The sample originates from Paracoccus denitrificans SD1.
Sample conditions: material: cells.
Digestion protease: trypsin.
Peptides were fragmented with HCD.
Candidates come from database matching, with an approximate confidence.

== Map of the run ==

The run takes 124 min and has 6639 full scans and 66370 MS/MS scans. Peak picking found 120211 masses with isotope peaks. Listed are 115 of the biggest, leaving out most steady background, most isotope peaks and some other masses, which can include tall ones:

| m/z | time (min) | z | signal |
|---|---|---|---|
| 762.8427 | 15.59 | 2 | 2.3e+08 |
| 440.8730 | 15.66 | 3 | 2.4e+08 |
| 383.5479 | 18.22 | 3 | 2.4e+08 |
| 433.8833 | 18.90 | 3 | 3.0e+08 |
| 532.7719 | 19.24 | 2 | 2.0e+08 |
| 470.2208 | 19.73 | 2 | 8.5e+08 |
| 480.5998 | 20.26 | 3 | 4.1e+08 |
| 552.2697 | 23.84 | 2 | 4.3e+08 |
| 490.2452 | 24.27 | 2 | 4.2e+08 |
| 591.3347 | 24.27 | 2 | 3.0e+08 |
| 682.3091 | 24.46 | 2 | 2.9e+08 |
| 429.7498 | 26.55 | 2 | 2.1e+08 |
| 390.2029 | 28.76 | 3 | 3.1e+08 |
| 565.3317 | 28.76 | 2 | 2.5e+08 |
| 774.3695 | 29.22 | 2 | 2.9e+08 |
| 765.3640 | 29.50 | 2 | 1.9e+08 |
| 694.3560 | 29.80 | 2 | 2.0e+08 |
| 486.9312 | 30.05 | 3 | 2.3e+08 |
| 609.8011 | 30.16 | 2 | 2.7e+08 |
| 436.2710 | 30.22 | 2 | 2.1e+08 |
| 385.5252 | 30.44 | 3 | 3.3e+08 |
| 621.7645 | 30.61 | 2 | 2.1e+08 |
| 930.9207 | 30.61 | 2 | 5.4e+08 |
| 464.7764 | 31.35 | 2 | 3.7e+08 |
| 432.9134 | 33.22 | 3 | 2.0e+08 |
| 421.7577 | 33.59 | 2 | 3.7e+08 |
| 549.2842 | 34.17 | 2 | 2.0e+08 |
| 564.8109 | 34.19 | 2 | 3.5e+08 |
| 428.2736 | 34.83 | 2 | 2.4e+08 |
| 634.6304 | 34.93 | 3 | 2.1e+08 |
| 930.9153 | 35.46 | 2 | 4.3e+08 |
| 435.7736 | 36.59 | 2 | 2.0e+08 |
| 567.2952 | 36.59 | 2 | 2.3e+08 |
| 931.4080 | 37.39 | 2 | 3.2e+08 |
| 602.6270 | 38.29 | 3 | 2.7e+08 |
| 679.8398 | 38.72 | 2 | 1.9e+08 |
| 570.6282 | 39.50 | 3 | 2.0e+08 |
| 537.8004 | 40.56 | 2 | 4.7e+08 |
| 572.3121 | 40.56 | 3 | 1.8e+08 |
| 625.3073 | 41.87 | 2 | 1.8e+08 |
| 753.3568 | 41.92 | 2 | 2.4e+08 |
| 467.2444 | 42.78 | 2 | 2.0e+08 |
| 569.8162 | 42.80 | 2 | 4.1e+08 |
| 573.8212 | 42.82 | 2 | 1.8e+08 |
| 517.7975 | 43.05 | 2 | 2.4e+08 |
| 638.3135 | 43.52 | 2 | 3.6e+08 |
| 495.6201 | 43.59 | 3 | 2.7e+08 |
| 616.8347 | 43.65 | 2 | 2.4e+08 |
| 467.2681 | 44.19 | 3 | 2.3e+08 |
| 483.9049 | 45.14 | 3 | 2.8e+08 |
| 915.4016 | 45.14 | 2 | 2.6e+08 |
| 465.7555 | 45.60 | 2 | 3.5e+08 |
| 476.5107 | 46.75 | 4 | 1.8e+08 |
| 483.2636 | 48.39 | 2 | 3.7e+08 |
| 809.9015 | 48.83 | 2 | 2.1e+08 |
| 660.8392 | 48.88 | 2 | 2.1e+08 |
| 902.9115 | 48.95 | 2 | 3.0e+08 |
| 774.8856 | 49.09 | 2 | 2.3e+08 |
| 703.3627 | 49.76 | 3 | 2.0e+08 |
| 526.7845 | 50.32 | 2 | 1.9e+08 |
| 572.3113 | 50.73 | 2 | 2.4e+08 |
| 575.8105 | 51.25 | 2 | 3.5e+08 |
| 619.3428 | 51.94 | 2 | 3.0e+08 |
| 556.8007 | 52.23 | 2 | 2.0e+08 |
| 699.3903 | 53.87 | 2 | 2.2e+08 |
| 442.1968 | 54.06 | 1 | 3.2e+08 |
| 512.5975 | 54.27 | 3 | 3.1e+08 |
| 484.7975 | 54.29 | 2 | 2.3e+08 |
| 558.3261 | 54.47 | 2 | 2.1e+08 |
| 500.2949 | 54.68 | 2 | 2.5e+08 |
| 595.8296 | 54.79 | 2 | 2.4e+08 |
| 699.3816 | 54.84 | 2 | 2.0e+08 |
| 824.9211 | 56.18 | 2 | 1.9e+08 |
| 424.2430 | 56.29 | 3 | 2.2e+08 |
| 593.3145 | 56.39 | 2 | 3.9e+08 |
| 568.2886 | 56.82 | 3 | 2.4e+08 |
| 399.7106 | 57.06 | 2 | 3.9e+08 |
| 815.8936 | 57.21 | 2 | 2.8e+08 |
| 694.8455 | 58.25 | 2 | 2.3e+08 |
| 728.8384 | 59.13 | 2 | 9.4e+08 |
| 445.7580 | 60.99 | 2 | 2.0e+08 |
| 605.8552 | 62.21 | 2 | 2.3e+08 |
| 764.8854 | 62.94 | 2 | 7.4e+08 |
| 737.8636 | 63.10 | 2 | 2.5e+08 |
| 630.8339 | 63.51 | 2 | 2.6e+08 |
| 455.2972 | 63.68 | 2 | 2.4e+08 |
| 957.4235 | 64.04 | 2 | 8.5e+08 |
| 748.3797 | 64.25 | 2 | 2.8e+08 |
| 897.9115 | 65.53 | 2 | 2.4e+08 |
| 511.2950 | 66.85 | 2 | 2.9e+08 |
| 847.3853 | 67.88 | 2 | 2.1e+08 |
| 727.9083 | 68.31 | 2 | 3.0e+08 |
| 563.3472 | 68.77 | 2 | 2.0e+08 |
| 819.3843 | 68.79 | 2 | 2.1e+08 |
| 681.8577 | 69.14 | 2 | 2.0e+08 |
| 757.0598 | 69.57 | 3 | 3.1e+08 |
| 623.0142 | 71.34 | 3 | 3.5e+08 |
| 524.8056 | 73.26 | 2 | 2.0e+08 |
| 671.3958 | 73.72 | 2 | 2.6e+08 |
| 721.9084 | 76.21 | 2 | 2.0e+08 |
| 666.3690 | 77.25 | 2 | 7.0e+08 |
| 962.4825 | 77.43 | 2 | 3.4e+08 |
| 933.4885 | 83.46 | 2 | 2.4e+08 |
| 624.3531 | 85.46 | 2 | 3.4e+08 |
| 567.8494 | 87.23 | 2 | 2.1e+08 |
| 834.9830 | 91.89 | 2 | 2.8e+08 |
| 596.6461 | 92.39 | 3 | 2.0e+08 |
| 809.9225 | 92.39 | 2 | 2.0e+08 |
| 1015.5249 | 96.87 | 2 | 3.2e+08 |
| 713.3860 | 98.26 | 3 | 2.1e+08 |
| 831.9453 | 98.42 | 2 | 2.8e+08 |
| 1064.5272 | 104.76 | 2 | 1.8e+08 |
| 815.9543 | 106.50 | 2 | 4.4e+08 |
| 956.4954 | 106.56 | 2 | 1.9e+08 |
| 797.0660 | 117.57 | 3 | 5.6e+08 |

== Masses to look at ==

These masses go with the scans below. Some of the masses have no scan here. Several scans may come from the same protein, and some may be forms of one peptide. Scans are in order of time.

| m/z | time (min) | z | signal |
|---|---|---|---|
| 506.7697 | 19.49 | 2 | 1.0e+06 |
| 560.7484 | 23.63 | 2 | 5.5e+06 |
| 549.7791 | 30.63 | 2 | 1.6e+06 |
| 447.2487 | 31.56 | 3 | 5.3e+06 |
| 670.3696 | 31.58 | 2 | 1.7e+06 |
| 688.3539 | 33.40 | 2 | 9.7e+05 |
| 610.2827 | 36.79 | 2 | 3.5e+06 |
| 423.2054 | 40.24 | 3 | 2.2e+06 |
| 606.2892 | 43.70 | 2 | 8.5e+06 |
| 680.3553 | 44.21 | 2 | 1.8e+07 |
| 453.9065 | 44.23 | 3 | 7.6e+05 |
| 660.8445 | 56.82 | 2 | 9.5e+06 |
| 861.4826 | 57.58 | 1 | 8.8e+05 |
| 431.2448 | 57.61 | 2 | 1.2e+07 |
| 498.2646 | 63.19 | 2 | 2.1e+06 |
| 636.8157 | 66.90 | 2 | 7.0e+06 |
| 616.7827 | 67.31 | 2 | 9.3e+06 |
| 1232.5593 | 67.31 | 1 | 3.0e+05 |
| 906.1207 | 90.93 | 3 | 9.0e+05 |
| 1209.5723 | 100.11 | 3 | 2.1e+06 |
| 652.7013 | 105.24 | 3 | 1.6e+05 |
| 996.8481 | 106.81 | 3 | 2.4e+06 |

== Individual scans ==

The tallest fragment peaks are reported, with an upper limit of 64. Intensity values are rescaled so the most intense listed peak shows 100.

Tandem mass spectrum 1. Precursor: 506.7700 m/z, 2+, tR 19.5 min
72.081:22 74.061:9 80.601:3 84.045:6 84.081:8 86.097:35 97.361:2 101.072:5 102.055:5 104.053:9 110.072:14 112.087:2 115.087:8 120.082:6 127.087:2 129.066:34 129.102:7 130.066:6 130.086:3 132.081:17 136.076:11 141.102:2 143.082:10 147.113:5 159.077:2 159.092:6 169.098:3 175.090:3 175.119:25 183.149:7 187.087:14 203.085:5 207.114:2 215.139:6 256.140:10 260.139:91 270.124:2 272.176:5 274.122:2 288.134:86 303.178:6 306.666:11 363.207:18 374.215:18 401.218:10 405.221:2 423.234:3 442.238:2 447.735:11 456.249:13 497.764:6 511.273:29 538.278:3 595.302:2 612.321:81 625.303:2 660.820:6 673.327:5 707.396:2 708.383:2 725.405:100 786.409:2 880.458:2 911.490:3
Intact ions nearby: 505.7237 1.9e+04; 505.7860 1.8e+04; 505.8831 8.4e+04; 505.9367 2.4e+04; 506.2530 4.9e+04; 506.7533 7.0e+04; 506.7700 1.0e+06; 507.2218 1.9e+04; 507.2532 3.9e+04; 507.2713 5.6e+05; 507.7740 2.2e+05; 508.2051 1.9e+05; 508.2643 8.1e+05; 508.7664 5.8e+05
Match: TWITHAQR
How sure: near certain
Protein: Acyl-CoA dehydrogenase (Pden_2840, A1B5Y0)
Ions assigned: 725.405 y6, 260.139 a2, 288.134 b2, 612.321 y5, 86.097 Imm-L/I, 511.273 y4, 175.119 y1, 363.207 y6²⁺, 374.215 y3, 110.072 Imm-H, 456.249 y7²⁺, 306.666 y5²⁺, 447.735 y7-NH3²⁺, 256.140 y4²⁺, 401.218 b3, 74.061 a1, 497.764 p-H2O²⁺, 159.092 Imm-W, 84.045 Imm-Q-NH3, 303.178 y2, 215.139 IT internal, 101.072 Imm-Q, 423.234 ITHA internal, 911.490 y7, 538.278 WITH internal, 270.124 b2-H2O, 112.087 Imm-R-NH3, 707.396 y6-H2O, 708.383 y6-NH3, 595.302 y5-NH3

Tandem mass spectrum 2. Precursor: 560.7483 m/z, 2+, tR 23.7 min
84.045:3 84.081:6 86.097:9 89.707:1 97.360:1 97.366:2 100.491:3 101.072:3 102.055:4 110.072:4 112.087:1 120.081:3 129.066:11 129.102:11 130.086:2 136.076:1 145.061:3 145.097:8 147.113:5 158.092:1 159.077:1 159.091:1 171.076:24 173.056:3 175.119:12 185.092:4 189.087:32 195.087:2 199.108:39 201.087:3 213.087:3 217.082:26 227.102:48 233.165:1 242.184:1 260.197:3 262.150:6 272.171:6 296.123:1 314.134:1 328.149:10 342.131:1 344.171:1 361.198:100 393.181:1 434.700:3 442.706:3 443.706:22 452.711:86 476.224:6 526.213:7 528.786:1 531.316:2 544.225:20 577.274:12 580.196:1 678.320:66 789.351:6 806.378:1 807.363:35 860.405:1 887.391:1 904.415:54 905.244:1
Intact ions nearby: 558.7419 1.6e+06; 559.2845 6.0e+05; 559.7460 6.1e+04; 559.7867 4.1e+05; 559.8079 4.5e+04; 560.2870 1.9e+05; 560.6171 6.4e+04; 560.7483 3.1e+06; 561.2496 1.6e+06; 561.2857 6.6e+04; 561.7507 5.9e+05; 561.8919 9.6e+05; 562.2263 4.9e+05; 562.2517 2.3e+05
Match: TDPETTDWR
How sure: near certain
Protein: Acyl-CoA dehydrogenase (Pden_2840, A1B5Y0)
Ions assigned: 361.198 y2, 452.711 y7²⁺, 678.320 y5, 904.415 y7, 227.102 PE internal, 199.108 PE-CO internal, 807.363 y6, 189.087 a2, 217.082 b2, 443.706 y7-H2O²⁺, 544.225 b5, 577.274 y4, 175.119 y1, 328.149 PET internal, 526.213 b5-H2O, 476.224 y3, 789.351 y6-H2O, 102.055 Imm-E, 185.092 DP-CO internal, 213.087 DP internal, 84.045 Imm-E-H2O, 158.092 y1-NH3, 112.087 Imm-R-NH3, 314.134 b3, 159.091 Imm-W, 344.171 y2-NH3, 887.391 y7-NH3, 296.123 b3-H2O, 342.131 DPE internal

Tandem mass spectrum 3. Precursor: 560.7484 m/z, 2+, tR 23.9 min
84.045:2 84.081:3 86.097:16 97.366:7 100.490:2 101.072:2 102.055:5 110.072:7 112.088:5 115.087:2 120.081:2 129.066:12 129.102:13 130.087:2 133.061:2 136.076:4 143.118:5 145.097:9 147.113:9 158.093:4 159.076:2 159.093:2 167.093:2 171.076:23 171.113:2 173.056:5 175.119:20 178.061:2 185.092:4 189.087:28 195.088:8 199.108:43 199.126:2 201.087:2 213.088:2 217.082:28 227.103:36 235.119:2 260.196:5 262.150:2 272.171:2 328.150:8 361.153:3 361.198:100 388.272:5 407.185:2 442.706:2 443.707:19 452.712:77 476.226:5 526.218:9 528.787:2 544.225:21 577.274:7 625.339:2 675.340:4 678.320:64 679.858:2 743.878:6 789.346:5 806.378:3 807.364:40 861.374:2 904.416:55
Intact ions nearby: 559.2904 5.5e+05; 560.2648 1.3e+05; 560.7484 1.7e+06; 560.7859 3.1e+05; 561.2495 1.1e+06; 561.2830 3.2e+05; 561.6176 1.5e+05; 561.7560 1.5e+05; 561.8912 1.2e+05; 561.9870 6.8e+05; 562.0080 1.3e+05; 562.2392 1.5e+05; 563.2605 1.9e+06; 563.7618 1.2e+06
Same precursor as scan 2 and at about the same time. Recurring here: that scan's y1, y2, y3, y4, y5, y6, y7 and y7²⁺.
Match: TDPETTDWR
How sure: near certain
Protein: Acyl-CoA dehydrogenase (Pden_2840, A1B5Y0)
Ions assigned: 361.198 y2, 452.712 y7²⁺, 678.320 y5, 904.416 y7, 199.108 PE-CO internal, 807.364 y6, 227.103 PE internal, 189.087 a2, 217.082 b2, 544.225 b5, 175.119 y1, 443.707 y7-H2O²⁺, 526.218 b5-H2O, 328.150 PET internal, 577.274 y4, 102.055 Imm-E, 789.346 y6-H2O, 476.226 y3, 112.088 Imm-R-NH3, 185.092 DP-CO internal, 158.093 y1-NH3, 213.088 DP internal, 84.045 Imm-E-H2O, 159.093 Imm-W

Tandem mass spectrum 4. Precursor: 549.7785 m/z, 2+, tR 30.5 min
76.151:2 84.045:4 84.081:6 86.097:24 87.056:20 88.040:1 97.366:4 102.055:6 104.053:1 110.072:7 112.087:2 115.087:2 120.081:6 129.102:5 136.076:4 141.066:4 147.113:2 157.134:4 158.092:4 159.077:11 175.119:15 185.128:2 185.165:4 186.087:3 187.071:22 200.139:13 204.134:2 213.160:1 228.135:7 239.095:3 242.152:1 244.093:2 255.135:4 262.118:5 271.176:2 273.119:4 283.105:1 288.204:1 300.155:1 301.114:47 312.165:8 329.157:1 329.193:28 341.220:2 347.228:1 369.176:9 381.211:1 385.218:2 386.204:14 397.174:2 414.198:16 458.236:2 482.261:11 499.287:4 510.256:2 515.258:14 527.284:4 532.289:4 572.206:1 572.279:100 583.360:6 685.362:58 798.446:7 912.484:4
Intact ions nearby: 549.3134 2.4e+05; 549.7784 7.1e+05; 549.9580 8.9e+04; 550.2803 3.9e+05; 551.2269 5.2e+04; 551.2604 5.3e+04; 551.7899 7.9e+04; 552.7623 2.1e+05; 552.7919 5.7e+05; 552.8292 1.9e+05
Match: GENLLGGEPGR
How sure: near certain
Protein: Acyl-CoA dehydrogenase (Pden_2840, A1B5Y0)
Ions assigned: 572.279 y6, 685.362 y7, 301.114 b3, 329.193 y3, 86.097 Imm-L/I, 187.071 b2, 87.056 Imm-N, 414.198 b4, 175.119 y1, 386.204 a4, 515.258 y5, 200.139 NL-CO internal, 159.077 a2, 312.165 y3-NH3, 798.446 y8, 228.135 NL internal, 102.055 Imm-E, 84.045 Imm-E-H2O, 499.287 a5, 158.092 y1-NH3, 273.119 a3, 527.284 b5, 912.484 y9, 341.220 NLL internal, 244.093 EN internal, 510.256 b5-NH3, 112.087 Imm-R-NH3, 458.236 y4, 397.174 b4-NH3, 283.105 b3-H2O

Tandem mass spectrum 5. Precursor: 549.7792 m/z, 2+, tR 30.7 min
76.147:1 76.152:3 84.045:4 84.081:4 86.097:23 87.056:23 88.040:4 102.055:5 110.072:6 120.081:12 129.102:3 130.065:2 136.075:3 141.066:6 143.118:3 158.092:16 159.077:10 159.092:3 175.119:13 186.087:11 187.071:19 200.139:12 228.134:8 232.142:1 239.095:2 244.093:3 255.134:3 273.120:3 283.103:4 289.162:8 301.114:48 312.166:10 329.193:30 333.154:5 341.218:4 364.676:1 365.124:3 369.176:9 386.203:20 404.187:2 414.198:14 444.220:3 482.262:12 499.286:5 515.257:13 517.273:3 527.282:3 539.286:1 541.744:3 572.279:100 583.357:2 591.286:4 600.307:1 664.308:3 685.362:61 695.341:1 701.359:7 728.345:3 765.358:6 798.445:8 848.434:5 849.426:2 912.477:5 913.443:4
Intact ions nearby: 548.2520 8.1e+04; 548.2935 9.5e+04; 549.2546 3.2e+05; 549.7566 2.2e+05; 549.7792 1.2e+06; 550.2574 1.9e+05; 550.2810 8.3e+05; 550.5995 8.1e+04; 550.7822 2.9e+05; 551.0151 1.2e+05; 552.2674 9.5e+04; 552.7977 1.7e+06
Same precursor as scan 4 and at about the same time. The peaks in common include scan 4's b4, b5, y1, y3, y5, y6, y7 and y8.
Match: GENLLGGEPGR
How sure: near certain
Protein: Acyl-CoA dehydrogenase (Pden_2840, A1B5Y0)
Ions assigned: 572.279 y6, 685.362 y7, 301.114 b3, 329.193 y3, 87.056 Imm-N, 86.097 Imm-L/I, 386.203 a4, 187.071 b2, 158.092 y1-NH3, 414.198 b4, 515.257 y5, 175.119 y1, 200.139 NL-CO internal, 312.166 y3-NH3, 159.077 a2, 228.134 NL internal, 798.445 y8, 102.055 Imm-E, 499.286 a5, 84.045 Imm-E-H2O, 341.218 NLL internal, 283.103 b3-H2O, 273.120 a3, 527.282 b5, 244.093 EN internal, 232.142 y2

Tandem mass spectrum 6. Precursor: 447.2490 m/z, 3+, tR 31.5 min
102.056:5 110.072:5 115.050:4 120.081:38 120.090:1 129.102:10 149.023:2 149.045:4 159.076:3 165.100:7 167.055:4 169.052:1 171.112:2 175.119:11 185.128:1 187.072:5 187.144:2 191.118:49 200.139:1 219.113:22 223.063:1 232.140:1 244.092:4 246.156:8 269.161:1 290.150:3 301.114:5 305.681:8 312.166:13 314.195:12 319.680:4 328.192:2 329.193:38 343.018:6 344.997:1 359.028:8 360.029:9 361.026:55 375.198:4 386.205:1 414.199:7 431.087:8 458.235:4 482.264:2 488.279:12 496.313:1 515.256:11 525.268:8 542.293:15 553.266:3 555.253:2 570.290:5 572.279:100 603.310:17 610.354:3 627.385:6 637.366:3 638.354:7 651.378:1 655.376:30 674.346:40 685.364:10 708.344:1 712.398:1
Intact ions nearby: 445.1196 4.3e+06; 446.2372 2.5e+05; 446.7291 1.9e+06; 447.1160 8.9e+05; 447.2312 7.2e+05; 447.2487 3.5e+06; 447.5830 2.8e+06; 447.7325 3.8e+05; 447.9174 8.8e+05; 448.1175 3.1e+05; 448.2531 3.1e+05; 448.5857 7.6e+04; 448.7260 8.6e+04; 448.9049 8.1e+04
Compared with scan 5, this peptide measures about 241.18 Da heavier. Recurring here: scan 5's y1, y2, y3, y5, y6 and y7. Shifted by that mass: scan 5's b3 to 542.293 (b5 here), b4 to 655.376 (b6 here).
Match: IKGENLLGGEPGR
How sure: near certain
Protein: Acyl-CoA dehydrogenase (Pden_2840, A1B5Y0)
Ions assigned: 572.279 y6, 329.193 y3, 655.376 b6, 542.293 b5, 312.166 y3-NH3, 515.256 y5, 175.119 y1, 685.364 y7, 525.268 b5-NH3, 414.199 GENL internal, 638.354 b6-NH3, 165.100 y3²⁺, 627.385 a6, 301.114 GEN internal, 187.072 GE internal, 102.056 Imm-E, 319.680 b6-NH3²⁺, 115.050 GG internal, 244.092 EN internal, 458.235 y4, 159.076 GE-CO internal, 637.366 b6-H2O, 328.192 b6²⁺, 555.253 y6-NH3, 171.112 LG internal, 232.140 y2
Further peaks fit a co-eluting peptide: AFADIEAR (2+, m/z 446.73): 219.113 b2, 246.156 y2, 290.150 b3, 375.198 y3, 488.279 y4, 603.310 y5, 674.346 y6

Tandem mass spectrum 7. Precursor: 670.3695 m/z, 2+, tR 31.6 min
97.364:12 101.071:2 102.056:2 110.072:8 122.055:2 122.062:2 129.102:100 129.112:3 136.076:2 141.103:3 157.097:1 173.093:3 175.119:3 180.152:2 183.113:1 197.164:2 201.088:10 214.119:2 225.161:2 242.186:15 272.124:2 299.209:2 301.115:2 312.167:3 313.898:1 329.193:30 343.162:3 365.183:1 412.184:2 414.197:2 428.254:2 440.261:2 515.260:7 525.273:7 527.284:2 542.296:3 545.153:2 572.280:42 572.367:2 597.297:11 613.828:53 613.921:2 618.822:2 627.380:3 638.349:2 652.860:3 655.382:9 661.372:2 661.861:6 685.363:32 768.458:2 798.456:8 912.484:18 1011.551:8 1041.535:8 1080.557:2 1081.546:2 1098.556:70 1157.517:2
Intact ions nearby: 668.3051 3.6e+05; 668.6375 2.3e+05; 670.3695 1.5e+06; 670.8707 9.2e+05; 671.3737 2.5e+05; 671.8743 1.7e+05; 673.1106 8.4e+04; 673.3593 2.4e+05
The same neutral mass as scan 6, at another charge and at about the same time. Recurring here: that scan's b5, b6, y1, y3, y5, y6 and y7.
Match: IKGENLLGGEPGR
How sure: near certain
Protein: Acyl-CoA dehydrogenase (Pden_2840, A1B5Y0)
Ions assigned: 1098.556 y11, 613.828 y12²⁺, 572.280 y6, 685.363 y7, 329.193 y3, 912.484 y9, 242.186 b2, 655.382 b6, 1011.551 b10, 1041.535 y10, 798.456 y8, 515.260 y5, 525.273 b5-NH3, 661.861 p-NH3²⁺, 175.119 y1, 312.167 y3-NH3, 542.296 b5, 129.112 Imm-R, 627.380 a6, 102.056 Imm-E, 768.458 b7, 1080.557 y11-H2O, 638.349 b6-NH3, 301.115 GEN internal, 1081.546 y11-NH3, 414.197 GENL internal, 661.372 p-H2O²⁺, 299.209 b3, 225.161 b2-NH3, 428.254 b4

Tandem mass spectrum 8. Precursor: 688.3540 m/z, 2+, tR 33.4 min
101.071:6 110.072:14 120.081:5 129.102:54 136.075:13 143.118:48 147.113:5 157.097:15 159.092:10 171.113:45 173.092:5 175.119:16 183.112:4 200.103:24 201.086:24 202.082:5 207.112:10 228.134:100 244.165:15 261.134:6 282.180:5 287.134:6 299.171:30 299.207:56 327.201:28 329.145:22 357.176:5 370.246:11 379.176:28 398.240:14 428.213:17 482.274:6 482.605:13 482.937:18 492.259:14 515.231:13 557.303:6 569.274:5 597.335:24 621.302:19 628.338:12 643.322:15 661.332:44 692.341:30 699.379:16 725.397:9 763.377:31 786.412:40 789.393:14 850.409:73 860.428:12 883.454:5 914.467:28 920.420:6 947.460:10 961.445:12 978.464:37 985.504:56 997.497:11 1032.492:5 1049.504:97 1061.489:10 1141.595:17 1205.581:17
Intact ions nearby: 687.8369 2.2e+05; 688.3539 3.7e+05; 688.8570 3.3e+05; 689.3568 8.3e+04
Match: AVGVAQSAAEIGM(+15.99)R
How sure: near certain
Protein: Acyl-CoA dehydrogenase (Pden_2840, A1B5Y0)
Ions assigned: 228.134 b3, 1049.504 y10, 850.409 y8, 299.207 a4, 985.504 y10-CH4SO, 129.102 VG-CO internal, 143.118 a2, 171.113 b2, 786.412 y8-CH4SO, 978.464 y9, 763.377 y7, 299.171 VAQ internal, 692.341 y6, 914.467 y9-CH4SO, 327.201 b4, 379.176 y3, 200.103 AQ internal, 621.302 y5, 1141.595 y12-CH4SO, 175.119 y1, 699.379 y7-CH4SO, 157.097 VG internal, 492.259 y4, 398.240 b5, 961.445 y9-NH3, 628.338 y6-CH4SO, 370.246 a5, 101.071 Imm-Q, 287.134 AQS internal, 557.303 y5-CH4SO
Further peaks fit a co-eluting peptide: EALNSAQPELM(+15.99)R (2+, m/z 687.84): 201.086 b2, 428.213 b4, 661.332 y5, 789.393 y6, 860.428 y7, 947.460 y8

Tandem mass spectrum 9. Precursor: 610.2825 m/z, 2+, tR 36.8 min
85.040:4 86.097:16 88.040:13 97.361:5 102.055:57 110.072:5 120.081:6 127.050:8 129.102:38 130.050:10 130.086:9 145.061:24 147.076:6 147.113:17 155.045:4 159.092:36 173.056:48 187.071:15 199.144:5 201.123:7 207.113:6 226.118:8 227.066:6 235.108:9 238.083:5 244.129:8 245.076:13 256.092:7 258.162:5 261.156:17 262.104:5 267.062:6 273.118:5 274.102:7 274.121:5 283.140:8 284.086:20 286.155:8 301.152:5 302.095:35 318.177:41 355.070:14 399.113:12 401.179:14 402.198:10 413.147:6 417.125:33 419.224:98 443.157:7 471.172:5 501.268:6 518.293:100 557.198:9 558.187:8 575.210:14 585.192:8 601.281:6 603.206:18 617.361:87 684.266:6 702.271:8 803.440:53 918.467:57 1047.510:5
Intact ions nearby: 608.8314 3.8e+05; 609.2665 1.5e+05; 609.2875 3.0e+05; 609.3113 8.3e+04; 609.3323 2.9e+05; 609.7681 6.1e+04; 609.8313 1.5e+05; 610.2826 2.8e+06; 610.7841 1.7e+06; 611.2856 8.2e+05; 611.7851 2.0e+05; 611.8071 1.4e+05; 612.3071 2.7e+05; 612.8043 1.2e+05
Match: DGEDWVVTGNK
How sure: near certain
Protein: Acyl-CoA dehydrogenase (Pden_2840, A1B5Y0)
Ions assigned: 518.293 y5, 419.224 y4, 617.361 y6, 918.467 y8, 102.055 Imm-E, 803.440 y7, 173.056 b2, 318.177 y3, 129.102 y1-H2O, 159.092 Imm-W, 302.095 b3, 417.125 b4, 145.061 a2, 284.086 b3-H2O, 603.206 b5, 261.156 y2, 147.113 y1, 187.071 GE internal, 401.179 DWV internal, 575.210 a5, 245.076 ED internal, 88.040 a1, 399.113 b4-H2O, 402.198 y4-NH3, 130.086 y1-NH3, 702.271 b6, 286.155 WV internal, 244.129 y2-NH3, 585.192 b5-H2O, 201.123 VT internal, 274.102 a3, 684.266 b6-H2O, 601.281 p-H2O²⁺, 501.268 y5-NH3, 227.066 ED-H2O internal, 1047.510 y9, 258.162 WV-CO internal, 273.118 TGN internal, 301.152 y3-NH3, 199.144 VV internal, 155.045 b2-H2O

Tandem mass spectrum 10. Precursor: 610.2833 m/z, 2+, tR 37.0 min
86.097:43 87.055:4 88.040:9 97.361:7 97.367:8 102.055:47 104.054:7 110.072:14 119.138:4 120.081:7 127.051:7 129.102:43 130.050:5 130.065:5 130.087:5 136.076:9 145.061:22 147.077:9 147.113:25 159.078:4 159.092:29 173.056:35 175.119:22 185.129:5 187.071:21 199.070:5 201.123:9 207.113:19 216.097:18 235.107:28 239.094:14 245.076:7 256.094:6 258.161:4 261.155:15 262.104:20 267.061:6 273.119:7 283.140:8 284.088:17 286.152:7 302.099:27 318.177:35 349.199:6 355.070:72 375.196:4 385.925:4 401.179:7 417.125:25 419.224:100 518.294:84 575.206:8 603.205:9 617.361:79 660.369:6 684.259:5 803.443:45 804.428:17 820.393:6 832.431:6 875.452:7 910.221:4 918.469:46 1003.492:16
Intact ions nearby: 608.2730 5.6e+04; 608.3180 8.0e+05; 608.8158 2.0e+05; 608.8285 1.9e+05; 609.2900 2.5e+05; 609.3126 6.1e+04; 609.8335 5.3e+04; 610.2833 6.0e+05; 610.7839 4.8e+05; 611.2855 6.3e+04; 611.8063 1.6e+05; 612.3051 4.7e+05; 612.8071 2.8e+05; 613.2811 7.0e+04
Same precursor as scan 9 and at about the same time. Shared peaks include scan 9's y1, y2, y3, y4, y5, y6, y7 and y8.
Match: DGEDWVVTGNK
How sure: near certain
Protein: Acyl-CoA dehydrogenase (Pden_2840, A1B5Y0)
Ions assigned: 419.224 y4, 518.294 y5, 617.361 y6, 102.055 Imm-E, 918.469 y8, 803.443 y7, 129.102 y1-H2O, 318.177 y3, 173.056 b2, 159.092 Imm-W, 302.099 b3, 417.125 b4, 147.113 y1, 145.061 a2, 187.071 GE internal, 284.088 b3-H2O, 261.155 y2, 603.205 b5, 201.123 VT internal, 88.040 a1, 575.206 a5, 273.119 TGN internal, 401.179 DWV internal, 245.076 ED internal, 130.087 y1-NH3, 684.259 b6-H2O, 87.055 Imm-N

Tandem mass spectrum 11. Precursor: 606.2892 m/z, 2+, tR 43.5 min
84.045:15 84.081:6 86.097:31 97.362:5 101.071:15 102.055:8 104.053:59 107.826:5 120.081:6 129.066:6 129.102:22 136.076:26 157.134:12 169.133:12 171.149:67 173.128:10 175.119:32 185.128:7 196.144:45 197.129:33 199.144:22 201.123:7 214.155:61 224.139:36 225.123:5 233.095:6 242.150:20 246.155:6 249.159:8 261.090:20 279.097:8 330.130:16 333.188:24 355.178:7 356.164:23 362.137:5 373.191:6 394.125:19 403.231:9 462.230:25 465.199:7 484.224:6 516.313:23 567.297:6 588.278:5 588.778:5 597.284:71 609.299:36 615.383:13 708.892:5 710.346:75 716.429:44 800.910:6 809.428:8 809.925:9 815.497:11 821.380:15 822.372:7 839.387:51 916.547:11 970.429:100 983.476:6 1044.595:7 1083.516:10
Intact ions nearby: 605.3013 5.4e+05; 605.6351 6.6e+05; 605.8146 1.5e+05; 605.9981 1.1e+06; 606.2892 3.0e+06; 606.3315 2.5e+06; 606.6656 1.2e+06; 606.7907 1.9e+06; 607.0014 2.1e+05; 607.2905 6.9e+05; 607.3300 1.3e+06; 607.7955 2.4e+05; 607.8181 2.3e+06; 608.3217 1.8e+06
Match: QLMETFESAR
How sure: near certain
Protein: Acyl-CoA dehydrogenase (Pden_2840, A1B5Y0)
Ions assigned: 970.429 y8, 710.346 y6, 597.284 p-H2O²⁺, 214.155 a2, 104.053 Imm-M, 839.387 y7, 609.299 y5, 224.139 b2-H2O, 175.119 y1, 86.097 Imm-L/I, 462.230 y4, 333.188 y3, 356.164 b3-NH3, 242.150 b2, 261.090 ME internal, 84.045 Imm-E-H2O, 821.380 y7-H2O, 101.071 a1, 1083.516 y9, 102.055 Imm-E, 355.178 b3-H2O, 465.199 TFES internal, 120.081 Imm-F, 373.191 b3, 246.155 y2, 233.095 ME-CO internal, 484.224 b4-H2O, 225.123 b2-NH3, 362.137 MET internal
Further peaks fit a co-eluting peptide: VVSDKNEQTVTVLVER (3+, m/z 606.00): 199.144 b2, 403.231 y3, 516.313 y4, 615.383 y5, 716.429 y6, 815.497 y7, 916.547 y8

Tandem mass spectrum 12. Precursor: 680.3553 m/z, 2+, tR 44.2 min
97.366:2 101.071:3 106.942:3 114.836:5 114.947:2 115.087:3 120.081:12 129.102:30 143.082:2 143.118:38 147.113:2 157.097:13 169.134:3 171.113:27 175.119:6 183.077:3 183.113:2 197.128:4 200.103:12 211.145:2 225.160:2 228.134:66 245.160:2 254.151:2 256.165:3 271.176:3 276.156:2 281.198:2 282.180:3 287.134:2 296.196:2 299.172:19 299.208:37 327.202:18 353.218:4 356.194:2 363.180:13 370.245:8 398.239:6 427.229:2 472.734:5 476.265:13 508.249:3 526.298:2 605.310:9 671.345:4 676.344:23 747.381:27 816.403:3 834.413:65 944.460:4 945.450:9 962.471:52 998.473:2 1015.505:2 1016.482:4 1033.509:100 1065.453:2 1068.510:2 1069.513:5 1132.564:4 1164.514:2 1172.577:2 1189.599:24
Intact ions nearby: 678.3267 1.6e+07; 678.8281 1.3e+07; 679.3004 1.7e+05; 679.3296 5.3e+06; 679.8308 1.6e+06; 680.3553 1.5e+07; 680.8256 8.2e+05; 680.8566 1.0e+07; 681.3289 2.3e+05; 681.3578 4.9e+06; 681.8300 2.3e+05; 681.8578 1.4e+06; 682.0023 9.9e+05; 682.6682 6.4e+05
Against scan 8, the neutral mass is about 16.00 Da lighter. The peaks in common include that scan's b2, b3, b4, b5 and y1. Shifted by that mass: that scan's y3 to 363.180, y4 to 476.265, y5 to 605.310, y6 to 676.344, y7 to 747.381.
Match: AVGVAQSAAEIGMR
How sure: near certain
Protein: Acyl-CoA dehydrogenase (Pden_2840, A1B5Y0)
Ions assigned: 1033.509 y10, 228.134 b3, 834.413 y8, 962.471 y9, 143.118 a2, 299.208 a4, 129.102 VG-CO internal, 747.381 y7, 171.113 b2, 1189.599 y12, 676.344 y6, 299.172 VAQ internal, 327.202 b4, 157.097 VG internal, 363.180 y3, 476.265 y4, 200.103 AQ internal, 945.450 y9-NH3, 605.310 y5, 370.245 a5, 175.119 y1, 398.239 b5, 472.734 y9-H2O²⁺, 944.460 y9-H2O, 1016.482 y10-NH3, 671.345 p-H2O²⁺, 508.249 y10-H2O²⁺, 256.165 VGV internal, 101.071 Imm-Q, 115.087 AA-CO internal, 816.403 y8-H2O, 143.082 AA internal, 287.134 AQS internal, 356.194 GVAQ internal, 526.298 b6, 1015.505 y10-H2O, 1172.577 y12-NH3

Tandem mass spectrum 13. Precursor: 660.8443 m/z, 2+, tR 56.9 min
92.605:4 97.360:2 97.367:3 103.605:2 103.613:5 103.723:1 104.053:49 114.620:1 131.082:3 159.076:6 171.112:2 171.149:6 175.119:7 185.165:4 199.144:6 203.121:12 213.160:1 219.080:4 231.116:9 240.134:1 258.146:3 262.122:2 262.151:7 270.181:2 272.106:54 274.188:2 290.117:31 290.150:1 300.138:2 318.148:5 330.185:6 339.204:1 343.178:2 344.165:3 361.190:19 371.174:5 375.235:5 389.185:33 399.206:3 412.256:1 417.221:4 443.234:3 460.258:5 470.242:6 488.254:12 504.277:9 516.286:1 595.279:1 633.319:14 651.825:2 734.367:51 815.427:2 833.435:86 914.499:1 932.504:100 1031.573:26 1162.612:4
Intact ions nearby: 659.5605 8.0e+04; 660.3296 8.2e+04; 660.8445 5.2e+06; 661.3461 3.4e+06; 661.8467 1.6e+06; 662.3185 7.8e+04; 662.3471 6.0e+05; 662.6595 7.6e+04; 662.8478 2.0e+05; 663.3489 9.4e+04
Match: ASMVVVTEELSR
How sure: near certain
Protein: Acyl-CoA dehydrogenase (Pden_2840, A1B5Y0)
Ions assigned: 932.504 y8, 833.435 y7, 272.106 b3-H2O, 734.367 y6, 104.053 Imm-M, 389.185 b4, 290.117 b3, 1031.573 y9, 361.190 a4, 633.319 y5, 203.121 MV-CO internal, 488.254 b5, 504.277 y4, 231.116 MV internal, 175.119 y1, 262.151 y2, 470.242 b5-H2O, 330.185 MVV internal, 159.076 b2, 171.149 VV-CO internal, 199.144 VV internal, 371.174 b4-H2O, 318.148 SMV internal, 460.258 a5, 375.235 y3, 1162.612 y10, 417.221 y7²⁺, 219.080 SM internal, 131.082 a2, 815.427 y7-H2O, 262.122 a3, 300.138 SMV-H2O internal, 914.499 y8-H2O, 516.286 y9²⁺

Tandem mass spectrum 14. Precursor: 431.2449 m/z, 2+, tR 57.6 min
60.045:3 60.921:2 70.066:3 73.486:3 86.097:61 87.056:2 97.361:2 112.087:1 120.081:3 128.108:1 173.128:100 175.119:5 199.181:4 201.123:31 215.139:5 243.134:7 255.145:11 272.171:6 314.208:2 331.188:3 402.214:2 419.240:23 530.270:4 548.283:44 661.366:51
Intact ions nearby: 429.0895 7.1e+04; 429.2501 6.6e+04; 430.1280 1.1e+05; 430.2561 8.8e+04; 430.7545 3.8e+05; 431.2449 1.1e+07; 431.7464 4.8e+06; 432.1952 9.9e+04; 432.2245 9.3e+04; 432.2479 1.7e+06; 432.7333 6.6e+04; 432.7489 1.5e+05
Match: SLIEFPR
How sure: near certain
Protein: Acyl-CoA dehydrogenase (Pden_2840, A1B5Y0)
Ions assigned: 173.128 a2, 86.097 Imm-L/I, 661.366 y5, 548.283 y4, 201.123 b2, 419.240 y3, 255.145 y2-NH3, 243.134 IE internal, 272.171 y2, 175.119 y1, 215.139 IE-CO internal, 530.270 y4-H2O, 331.188 y5²⁺, 60.045 a1, 120.081 Imm-F, 70.066 Imm-P, 314.208 b3, 402.214 y3-NH3, 112.087 Imm-R-NH3

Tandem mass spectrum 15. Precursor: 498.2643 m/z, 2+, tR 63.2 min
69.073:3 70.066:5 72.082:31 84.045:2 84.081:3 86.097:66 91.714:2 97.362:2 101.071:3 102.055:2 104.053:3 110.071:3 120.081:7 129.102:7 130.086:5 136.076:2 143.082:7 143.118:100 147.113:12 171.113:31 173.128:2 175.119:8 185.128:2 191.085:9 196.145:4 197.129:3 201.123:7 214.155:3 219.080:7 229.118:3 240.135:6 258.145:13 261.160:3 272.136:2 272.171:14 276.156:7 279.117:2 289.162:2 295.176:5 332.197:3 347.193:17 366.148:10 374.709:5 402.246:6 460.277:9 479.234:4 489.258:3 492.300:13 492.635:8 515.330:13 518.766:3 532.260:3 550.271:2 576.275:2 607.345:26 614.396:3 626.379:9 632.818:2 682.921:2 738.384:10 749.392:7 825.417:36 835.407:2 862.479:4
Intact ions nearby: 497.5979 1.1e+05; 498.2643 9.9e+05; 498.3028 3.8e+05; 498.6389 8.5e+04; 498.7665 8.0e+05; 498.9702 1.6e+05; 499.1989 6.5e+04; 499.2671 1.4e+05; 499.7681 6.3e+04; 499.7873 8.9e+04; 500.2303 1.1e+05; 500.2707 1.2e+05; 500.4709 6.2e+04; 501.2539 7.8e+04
Match: GLSMFLAEK
How sure: near certain
Protein: Acyl-CoA dehydrogenase (Pden_2840, A1B5Y0)
Ions assigned: 143.118 a2, 86.097 Imm-L/I, 825.417 y7, 171.113 b2, 607.345 y5, 347.193 y3, 258.145 b3, 147.113 y1, 366.148 SMF internal, 738.384 y6, 460.277 y4, 191.085 SM-CO internal, 129.102 y1-H2O, 120.081 Imm-F, 201.123 LS internal, 219.080 SM internal, 276.156 y2, 240.135 b3-H2O, 130.086 y1-NH3, 479.234 LSMF internal, 84.081 Imm-K-NH3, 261.160 FL internal, 104.053 Imm-M, 489.258 p-H2O²⁺, 332.197 FLA internal, 84.045 Imm-E-H2O, 173.128 LS-CO internal, 279.117 MF internal, 185.128 LA internal, 102.055 Imm-E

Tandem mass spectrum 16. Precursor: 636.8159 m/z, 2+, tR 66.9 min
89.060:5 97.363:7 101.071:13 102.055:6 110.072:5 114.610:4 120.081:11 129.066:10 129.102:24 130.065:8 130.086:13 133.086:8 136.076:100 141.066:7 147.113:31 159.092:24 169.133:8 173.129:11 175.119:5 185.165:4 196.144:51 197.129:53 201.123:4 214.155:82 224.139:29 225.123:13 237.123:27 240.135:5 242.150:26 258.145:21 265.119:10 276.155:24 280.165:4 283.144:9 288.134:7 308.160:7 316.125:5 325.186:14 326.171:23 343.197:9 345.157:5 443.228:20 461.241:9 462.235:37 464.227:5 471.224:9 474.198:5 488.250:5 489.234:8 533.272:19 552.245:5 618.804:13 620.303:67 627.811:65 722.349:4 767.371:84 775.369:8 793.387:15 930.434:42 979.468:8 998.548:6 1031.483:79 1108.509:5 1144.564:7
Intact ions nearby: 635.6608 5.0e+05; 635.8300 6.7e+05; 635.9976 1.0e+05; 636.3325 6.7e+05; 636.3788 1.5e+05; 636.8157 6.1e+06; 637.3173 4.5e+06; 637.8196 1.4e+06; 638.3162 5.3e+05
Match: QLTYFSAWEK
How sure: near certain
Protein: Acyl-CoA dehydrogenase (Pden_2840, A1B5Y0)
Ions assigned: 136.076 Imm-Y, 767.371 y6, 214.155 a2, 1031.483 y8, 620.303 y5, 627.811 p-H2O²⁺, 930.434 y7, 462.235 y3, 147.113 y1, 224.139 b2-H2O, 237.123 TY-CO internal, 242.150 b2, 129.102 y1-H2O, 159.092 Imm-W, 276.155 y2, 326.171 b3-NH3, 258.145 y2-H2O, 533.272 y4, 793.387 b7-H2O, 325.186 b3-H2O, 130.086 y1-NH3, 225.123 b2-NH3, 101.071 a1, 120.081 Imm-F, 265.119 TY internal, 343.197 b3, 489.234 b4-NH3, 979.468 b8-H2O, 1144.564 y9, 102.055 Imm-E, 1108.509 b9-H2O, 345.157 SAW internal, 474.198 SAWE internal, 488.250 b4-H2O, 722.349 b6-H2O

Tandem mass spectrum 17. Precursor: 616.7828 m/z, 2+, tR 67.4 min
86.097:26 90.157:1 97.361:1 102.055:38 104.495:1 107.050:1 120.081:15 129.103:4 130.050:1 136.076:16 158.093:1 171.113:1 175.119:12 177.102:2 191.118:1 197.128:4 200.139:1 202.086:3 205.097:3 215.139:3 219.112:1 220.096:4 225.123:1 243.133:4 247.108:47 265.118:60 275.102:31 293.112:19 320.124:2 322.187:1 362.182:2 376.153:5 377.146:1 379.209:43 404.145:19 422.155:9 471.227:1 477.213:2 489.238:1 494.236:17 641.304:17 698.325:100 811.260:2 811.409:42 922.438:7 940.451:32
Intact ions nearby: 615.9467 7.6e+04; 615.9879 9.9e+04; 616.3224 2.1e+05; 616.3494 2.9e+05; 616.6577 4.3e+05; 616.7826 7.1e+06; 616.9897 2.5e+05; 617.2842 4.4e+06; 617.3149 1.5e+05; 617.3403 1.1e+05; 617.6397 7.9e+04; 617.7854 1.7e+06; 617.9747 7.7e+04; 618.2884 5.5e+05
Match: EYELGFDGFR
How sure: near certain
Protein: Acyl-CoA dehydrogenase (Pden_2840, A1B5Y0)
Ions assigned: 698.325 y6, 265.118 a2, 379.209 y3, 811.409 y7, 102.055 a1, 940.451 y8, 275.102 b2-H2O, 86.097 Imm-L/I, 293.112 b2, 404.145 b3-H2O, 641.304 y5, 494.236 y4, 136.076 Imm-Y, 120.081 Imm-F, 175.119 y1, 422.155 b3, 922.438 y8-H2O, 243.133 EL internal, 215.139 EL-CO internal, 205.097 GF internal, 177.102 GF-CO internal, 362.182 y3-NH3, 477.213 y4-NH3, 320.124 GFD internal, 322.187 y2, 225.123 EL-H2O internal, 171.113 LG internal, 377.146 GFDG internal, 158.093 y1-NH3

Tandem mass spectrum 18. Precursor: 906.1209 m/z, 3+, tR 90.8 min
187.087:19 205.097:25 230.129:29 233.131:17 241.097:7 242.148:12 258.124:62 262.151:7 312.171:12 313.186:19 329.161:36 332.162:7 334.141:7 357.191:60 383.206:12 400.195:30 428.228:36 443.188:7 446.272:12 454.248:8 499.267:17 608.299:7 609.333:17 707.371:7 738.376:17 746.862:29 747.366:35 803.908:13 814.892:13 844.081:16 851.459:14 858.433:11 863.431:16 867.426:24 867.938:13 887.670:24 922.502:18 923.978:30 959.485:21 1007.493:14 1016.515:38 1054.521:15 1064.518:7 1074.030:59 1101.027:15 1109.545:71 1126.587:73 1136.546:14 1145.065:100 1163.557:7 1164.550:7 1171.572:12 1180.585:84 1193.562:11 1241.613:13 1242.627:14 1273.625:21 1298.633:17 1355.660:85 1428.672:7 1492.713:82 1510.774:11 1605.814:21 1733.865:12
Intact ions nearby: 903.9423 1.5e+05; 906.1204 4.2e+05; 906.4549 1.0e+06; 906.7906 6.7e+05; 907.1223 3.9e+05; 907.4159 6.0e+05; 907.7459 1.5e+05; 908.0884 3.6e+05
Match: VAWAAADNALQIHGGN(+0.98)GFALEYAISR
How sure: near certain
Protein: Acyl-CoA dehydrogenase (Pden_2840, A1B5Y0)
Ions assigned: 1145.065 y22²⁺, 1355.660 y13, 1180.585 y23²⁺, 1492.713 y14, 1126.587 y10, 1109.545 y21²⁺, 258.124 AW internal, 357.191 b3, 1074.030 y20²⁺, 1016.515 y19²⁺, 329.161 AWA internal, 428.228 b4, 747.366 y14²⁺ iso1, 400.195 AWAA internal, 923.978 y17²⁺, 746.862 y14²⁺, 230.129 AW-CO internal, 205.097 GF internal, 867.426 y16²⁺, 1605.814 y15, 959.485 y18²⁺, 1273.625 y24²⁺, 313.186 ALQ internal, 922.502 y8, 738.376 y6, 1298.633 y12, 609.333 y5, 499.267 b5, 1054.521 b21²⁺, 1101.027 y21-NH3²⁺, 1242.627 y11 iso1, 1136.546 y22-NH3²⁺, 851.459 y7, 1241.613 y11, 1171.572 b23²⁺, 242.148 LQ internal, 1733.865 y16, 446.272 y4, 858.433 y16-H2O²⁺, 262.151 y2

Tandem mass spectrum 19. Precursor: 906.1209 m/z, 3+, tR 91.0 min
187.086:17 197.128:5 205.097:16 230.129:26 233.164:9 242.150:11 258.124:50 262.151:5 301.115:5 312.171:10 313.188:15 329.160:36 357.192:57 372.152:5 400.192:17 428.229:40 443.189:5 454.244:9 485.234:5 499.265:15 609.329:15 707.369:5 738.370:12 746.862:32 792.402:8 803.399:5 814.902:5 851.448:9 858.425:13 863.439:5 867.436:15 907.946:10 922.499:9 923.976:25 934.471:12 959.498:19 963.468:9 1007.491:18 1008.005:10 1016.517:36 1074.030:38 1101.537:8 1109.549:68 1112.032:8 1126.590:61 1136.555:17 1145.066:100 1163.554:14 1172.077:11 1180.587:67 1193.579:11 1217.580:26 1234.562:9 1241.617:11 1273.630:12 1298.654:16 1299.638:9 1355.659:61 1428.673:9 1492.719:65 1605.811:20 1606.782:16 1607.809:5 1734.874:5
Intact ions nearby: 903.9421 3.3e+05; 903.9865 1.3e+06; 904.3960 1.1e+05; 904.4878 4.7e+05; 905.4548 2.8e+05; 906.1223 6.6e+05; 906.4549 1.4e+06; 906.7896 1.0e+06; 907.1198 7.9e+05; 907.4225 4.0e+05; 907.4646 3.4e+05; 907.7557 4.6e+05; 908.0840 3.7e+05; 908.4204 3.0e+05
Same precursor as scan 18 and at about the same time. The peaks in common include scan 18's y17²⁺, y18²⁺, y19²⁺, y20²⁺, y21²⁺, y22²⁺, y23²⁺ and y24²⁺.
Match: VAWAAADNALQIHGGN(+0.98)GFALEYAISR
How sure: near certain
Protein: Acyl-CoA dehydrogenase (Pden_2840, A1B5Y0)
Ions assigned: 1145.066 y22²⁺, 1109.549 y21²⁺, 1180.587 y23²⁺, 1492.719 y14, 1355.659 y13, 1126.590 y10, 357.192 b3, 258.124 AW internal, 428.229 b4, 1074.030 y20²⁺, 1016.517 y19²⁺, 329.160 AWA internal, 746.862 y14²⁺, 230.129 AW-CO internal, 923.976 y17²⁺, 1605.811 y15, 959.498 y18²⁺, 1136.555 y22-NH3²⁺, 205.097 GF internal, 313.188 ALQ internal, 499.265 b5, 867.436 y16²⁺, 858.425 y16-H2O²⁺, 1273.630 y24²⁺, 1172.077 y23-NH3²⁺, 242.150 LQ internal, 1241.617 y11, 1008.005 y19-NH3²⁺, 922.499 y8, 301.115 ADN internal, 803.399 y15²⁺, 372.152 AADN internal, 262.151 y2

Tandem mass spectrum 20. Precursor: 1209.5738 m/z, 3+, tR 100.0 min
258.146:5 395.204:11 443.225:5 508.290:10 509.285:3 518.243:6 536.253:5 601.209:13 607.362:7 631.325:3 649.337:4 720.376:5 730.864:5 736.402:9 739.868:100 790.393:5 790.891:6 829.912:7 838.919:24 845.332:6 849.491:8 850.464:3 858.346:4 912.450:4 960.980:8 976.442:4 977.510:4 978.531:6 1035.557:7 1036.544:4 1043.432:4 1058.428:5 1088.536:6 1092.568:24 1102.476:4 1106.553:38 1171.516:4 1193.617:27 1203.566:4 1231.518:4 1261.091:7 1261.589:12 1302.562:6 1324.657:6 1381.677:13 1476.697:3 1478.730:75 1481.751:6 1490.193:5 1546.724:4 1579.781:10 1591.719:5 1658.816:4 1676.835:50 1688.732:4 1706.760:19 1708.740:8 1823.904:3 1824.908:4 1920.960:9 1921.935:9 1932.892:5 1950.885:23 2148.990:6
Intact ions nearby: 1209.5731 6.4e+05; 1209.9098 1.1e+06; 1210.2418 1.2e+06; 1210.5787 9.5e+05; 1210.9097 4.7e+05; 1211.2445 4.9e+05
Match: GLSMFLAEKEPGTDDDPFPTPGMTGGEIEVLGYR
How sure: near certain
Protein: Acyl-CoA dehydrogenase (Pden_2840, A1B5Y0)
Ions assigned: 739.868 y14²⁺, 1478.730 y14, 1676.835 y16, 1106.553 b10, 1193.617 y11, 838.919 y16²⁺, 1092.568 y10, 1950.885 b18, 1706.760 b16, 601.209 PGTDDD internal, 1381.677 y13, 1261.589 y24²⁺ iso1, 395.204 y3, 508.290 y4, 1579.781 y15, 1920.960 y18, 736.402 y6, 960.980 y18²⁺, 849.491 y7, 1035.557 y9, 607.362 y5, 829.912 y16-H2O²⁺, 1261.091 y24²⁺, 2148.990 b20, 1088.536 b10-H2O, 790.891 y15²⁺ iso1, 1324.657 y12, 978.531 y8, 518.243 b5-H2O, 1932.892 b18-H2O, 536.253 b5, 790.393 y15²⁺, 1591.719 b15, 730.864 y14-H2O²⁺, 720.376 b7, 258.146 b3, 649.337 b6, 1688.732 b16-H2O, 1824.908 y17 iso1, 912.450 y17²⁺, 977.510 b9, 1658.816 y16-H2O, 1203.566 p-H2O³⁺, 1476.697 b14, 1823.904 y17, 631.325 b6-H2O

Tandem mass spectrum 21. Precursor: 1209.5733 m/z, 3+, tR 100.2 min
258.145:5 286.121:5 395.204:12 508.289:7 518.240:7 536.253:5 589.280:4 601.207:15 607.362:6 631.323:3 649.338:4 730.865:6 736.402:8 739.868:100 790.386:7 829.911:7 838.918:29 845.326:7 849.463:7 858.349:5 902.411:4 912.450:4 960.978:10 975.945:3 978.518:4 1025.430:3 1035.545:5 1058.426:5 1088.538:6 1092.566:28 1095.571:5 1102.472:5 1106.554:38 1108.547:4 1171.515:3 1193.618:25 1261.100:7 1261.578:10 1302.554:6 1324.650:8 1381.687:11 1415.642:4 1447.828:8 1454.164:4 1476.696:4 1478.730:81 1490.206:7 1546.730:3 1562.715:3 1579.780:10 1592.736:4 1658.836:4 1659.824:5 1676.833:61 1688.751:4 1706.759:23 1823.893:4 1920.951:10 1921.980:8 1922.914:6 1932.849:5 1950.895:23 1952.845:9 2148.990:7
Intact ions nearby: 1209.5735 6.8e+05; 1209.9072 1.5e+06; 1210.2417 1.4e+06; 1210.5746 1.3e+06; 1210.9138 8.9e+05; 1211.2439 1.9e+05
The same precursor as scan 20 and at about the same time. Recurring here: scan 20's y15²⁺, y16, y16²⁺, y17, y17²⁺, y18, y18²⁺ and y24²⁺.
Match: GLSMFLAEKEPGTDDDPFPTPGMTGGEIEVLGYR
How sure: near certain
Protein: Acyl-CoA dehydrogenase (Pden_2840, A1B5Y0)
Ions assigned: 739.868 y14²⁺, 1478.730 y14, 1676.833 y16, 1106.554 b10, 838.918 y16²⁺, 1092.566 y10, 1193.618 y11, 1950.895 b18, 1706.759 b16, 601.207 PGTDDD internal, 395.204 y3, 1381.687 y13, 1579.780 y15, 960.978 y18²⁺, 1920.951 y18, 736.402 y6, 1324.650 y12, 1261.100 y24²⁺, 508.289 y4, 2148.990 b20, 518.240 b5-H2O, 790.386 y15²⁺, 829.911 y16-H2O²⁺, 607.362 y5, 1088.538 b10-H2O, 730.865 y14-H2O²⁺, 1035.545 y9, 258.145 b3, 286.121 PGM internal, 536.253 b5, 1659.824 y16-NH3, 1932.849 b18-H2O, 1688.751 b16-H2O, 912.450 y17²⁺, 1454.164 y27²⁺, 649.338 b6, 902.411 b17²⁺, 1658.836 y16-H2O, 1823.893 y17, 1476.696 b14, 978.518 y8, 631.323 b6-H2O, 975.945 b18²⁺

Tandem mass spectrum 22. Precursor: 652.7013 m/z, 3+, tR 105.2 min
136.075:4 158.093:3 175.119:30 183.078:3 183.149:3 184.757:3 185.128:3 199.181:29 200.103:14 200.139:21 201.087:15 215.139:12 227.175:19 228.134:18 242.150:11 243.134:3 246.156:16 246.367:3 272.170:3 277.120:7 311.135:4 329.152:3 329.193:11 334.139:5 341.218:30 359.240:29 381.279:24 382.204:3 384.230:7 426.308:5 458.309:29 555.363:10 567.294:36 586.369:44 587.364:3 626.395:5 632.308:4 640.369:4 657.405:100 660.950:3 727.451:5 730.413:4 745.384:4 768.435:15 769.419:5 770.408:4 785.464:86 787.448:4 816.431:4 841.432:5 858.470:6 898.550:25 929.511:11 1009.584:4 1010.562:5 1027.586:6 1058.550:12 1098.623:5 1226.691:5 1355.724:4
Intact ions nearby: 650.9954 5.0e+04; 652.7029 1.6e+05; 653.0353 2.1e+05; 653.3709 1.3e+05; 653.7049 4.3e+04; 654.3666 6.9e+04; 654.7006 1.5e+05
Match: ILNIFEGAAEIQAQVIAR
How sure: near certain
Protein: Acyl-CoA dehydrogenase (Pden_2840, A1B5Y0)
Ions assigned: 657.405 y6, 785.464 y7, 586.369 y5, 341.218 b3, 175.119 y1, 458.309 y4, 359.240 y3, 199.181 a2, 898.550 y8, 200.139 LN-CO internal, 227.175 b2, 228.134 LN internal, 246.156 y2, 768.435 y7-NH3, 201.087 AE internal, 200.103 QA internal, 1058.550 b10, 215.139 EI-CO internal, 929.511 b9, 242.150 IQ internal, 277.120 FE internal, 858.470 b8, 1027.586 y9, 1226.691 y12, 1010.562 y9-NH3, 334.139 FEG internal, 769.419 b7-H2O, 1098.623 y10, 730.413 b6, 1355.724 y13, 1009.584 y9-H2O, 770.408 b7-NH3, 243.134 EI internal, 158.093 y1-NH3, 185.128 IA internal, 183.078 AE-H2O internal

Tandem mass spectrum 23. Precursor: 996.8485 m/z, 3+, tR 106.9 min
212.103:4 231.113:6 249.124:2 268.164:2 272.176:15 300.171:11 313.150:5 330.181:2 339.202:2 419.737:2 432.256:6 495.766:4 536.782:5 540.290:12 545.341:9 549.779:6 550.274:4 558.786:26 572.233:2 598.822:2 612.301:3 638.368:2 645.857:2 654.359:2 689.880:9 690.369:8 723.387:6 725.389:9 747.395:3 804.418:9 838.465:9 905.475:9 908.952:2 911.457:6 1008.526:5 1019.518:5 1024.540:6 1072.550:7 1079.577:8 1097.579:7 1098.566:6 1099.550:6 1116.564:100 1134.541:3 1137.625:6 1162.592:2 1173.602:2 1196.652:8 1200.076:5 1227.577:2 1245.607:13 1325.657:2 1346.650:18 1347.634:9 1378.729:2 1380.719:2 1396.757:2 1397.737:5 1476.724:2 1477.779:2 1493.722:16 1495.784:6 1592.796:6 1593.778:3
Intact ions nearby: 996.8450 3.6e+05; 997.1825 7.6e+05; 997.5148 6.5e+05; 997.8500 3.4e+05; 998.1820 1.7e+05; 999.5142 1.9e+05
Match: WLPGLASGEILSTAVFTEPNTGSDLGSLR
How sure: near certain
Protein: Acyl-CoA dehydrogenase (Pden_2840, A1B5Y0)
Ions assigned: 1116.564 y11, 558.786 y11²⁺, 1346.650 y13, 1493.722 y14, 272.176 a2, 1245.607 y12, 300.171 b2, 725.389 b7, 804.418 y8, 545.341 y5, 905.475 y9, 1024.540 b10, 432.256 y4, 1137.625 b11, 1592.796 y15, 1098.566 y11-H2O, 1099.550 y11-NH3, 911.457 b9, 549.779 y11-H2O²⁺, 231.113 FT-H2O internal, 1019.518 y10, 313.150 PNT internal, 212.103 PN internal, 550.274 y11-NH3²⁺, 747.395 y7, 268.164 LPG internal, 249.124 FT internal, 1477.779 b15-H2O, 339.202 PGLA internal, 1396.757 b14, 1476.724 y14-NH3, 638.368 b6, 1378.729 b14-H2O, 1227.577 y12-H2O, 572.233 PNTGSD internal

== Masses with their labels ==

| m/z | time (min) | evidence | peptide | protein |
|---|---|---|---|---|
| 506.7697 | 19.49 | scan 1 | TWITHAQR | Acyl-CoA dehydrogenase (A1B5Y0) |
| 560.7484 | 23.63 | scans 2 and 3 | TDPETTDWR | Acyl-CoA dehydrogenase (A1B5Y0) |
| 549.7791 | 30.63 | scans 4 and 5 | GENLLGGEPGR | Acyl-CoA dehydrogenase (A1B5Y0) |
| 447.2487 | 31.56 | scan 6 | IKGENLLGGEPGR | Acyl-CoA dehydrogenase (A1B5Y0) |
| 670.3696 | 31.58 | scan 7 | IKGENLLGGEPGR | Acyl-CoA dehydrogenase (A1B5Y0) |
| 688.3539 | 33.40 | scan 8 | AVGVAQSAAEIGM(+15.99)R | Acyl-CoA dehydrogenase (A1B5Y0) |
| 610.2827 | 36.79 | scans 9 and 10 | DGEDWVVTGNK | Acyl-CoA dehydrogenase (A1B5Y0) |
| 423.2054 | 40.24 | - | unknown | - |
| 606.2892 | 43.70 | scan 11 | QLMETFESAR | Acyl-CoA dehydrogenase (A1B5Y0) |
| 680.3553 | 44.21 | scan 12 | AVGVAQSAAEIGMR | Acyl-CoA dehydrogenase (A1B5Y0) |
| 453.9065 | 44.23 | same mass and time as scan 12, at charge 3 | AVGVAQSAAEIGMR | Acyl-CoA dehydrogenase (A1B5Y0) |
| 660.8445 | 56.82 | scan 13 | ASMVVVTEELSR | Acyl-CoA dehydrogenase (A1B5Y0) |
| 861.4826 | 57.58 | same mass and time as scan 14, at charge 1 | SLIEFPR | Acyl-CoA dehydrogenase (A1B5Y0) |
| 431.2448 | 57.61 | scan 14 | SLIEFPR | Acyl-CoA dehydrogenase (A1B5Y0) |
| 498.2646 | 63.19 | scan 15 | GLSMFLAEK | Acyl-CoA dehydrogenase (A1B5Y0) |
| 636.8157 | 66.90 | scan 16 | QLTYFSAWEK | Acyl-CoA dehydrogenase (A1B5Y0) |
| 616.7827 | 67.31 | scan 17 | EYELGFDGFR | Acyl-CoA dehydrogenase (A1B5Y0) |
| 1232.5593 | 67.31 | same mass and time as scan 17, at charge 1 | EYELGFDGFR | Acyl-CoA dehydrogenase (A1B5Y0) |
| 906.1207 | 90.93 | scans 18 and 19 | VAWAAADNALQIHGGN(+0.98)GFALEYAISR | Acyl-CoA dehydrogenase (A1B5Y0) |
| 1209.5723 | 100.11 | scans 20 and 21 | GLSMFLAEKEPGTDDDPFPTPGMTGGEIEVLGYR | Acyl-CoA dehydrogenase (A1B5Y0) |
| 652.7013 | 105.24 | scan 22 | ILNIFEGAAEIQAQVIAR | Acyl-CoA dehydrogenase (A1B5Y0) |
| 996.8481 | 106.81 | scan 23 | WLPGLASGEILSTAVFTEPNTGSDLGSLR | Acyl-CoA dehydrogenase (A1B5Y0) |

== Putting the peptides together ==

- Scans 1, 2, 3, 4, 5, 6, 7, 8, 9, 10, 11, 12, 13, 14, 15, 16, 17, 18, 19, 20, 21, 22 and 23: 16 peptides of Acyl-CoA dehydrogenase (Pden_2840, A1B5Y0). These scans cover residues 230-241, 272-300, 306-324, 334-376, 380-402, 406-415, 422-435, 446-452, 469-478, 498-523 and 530-547 of its 551 residues.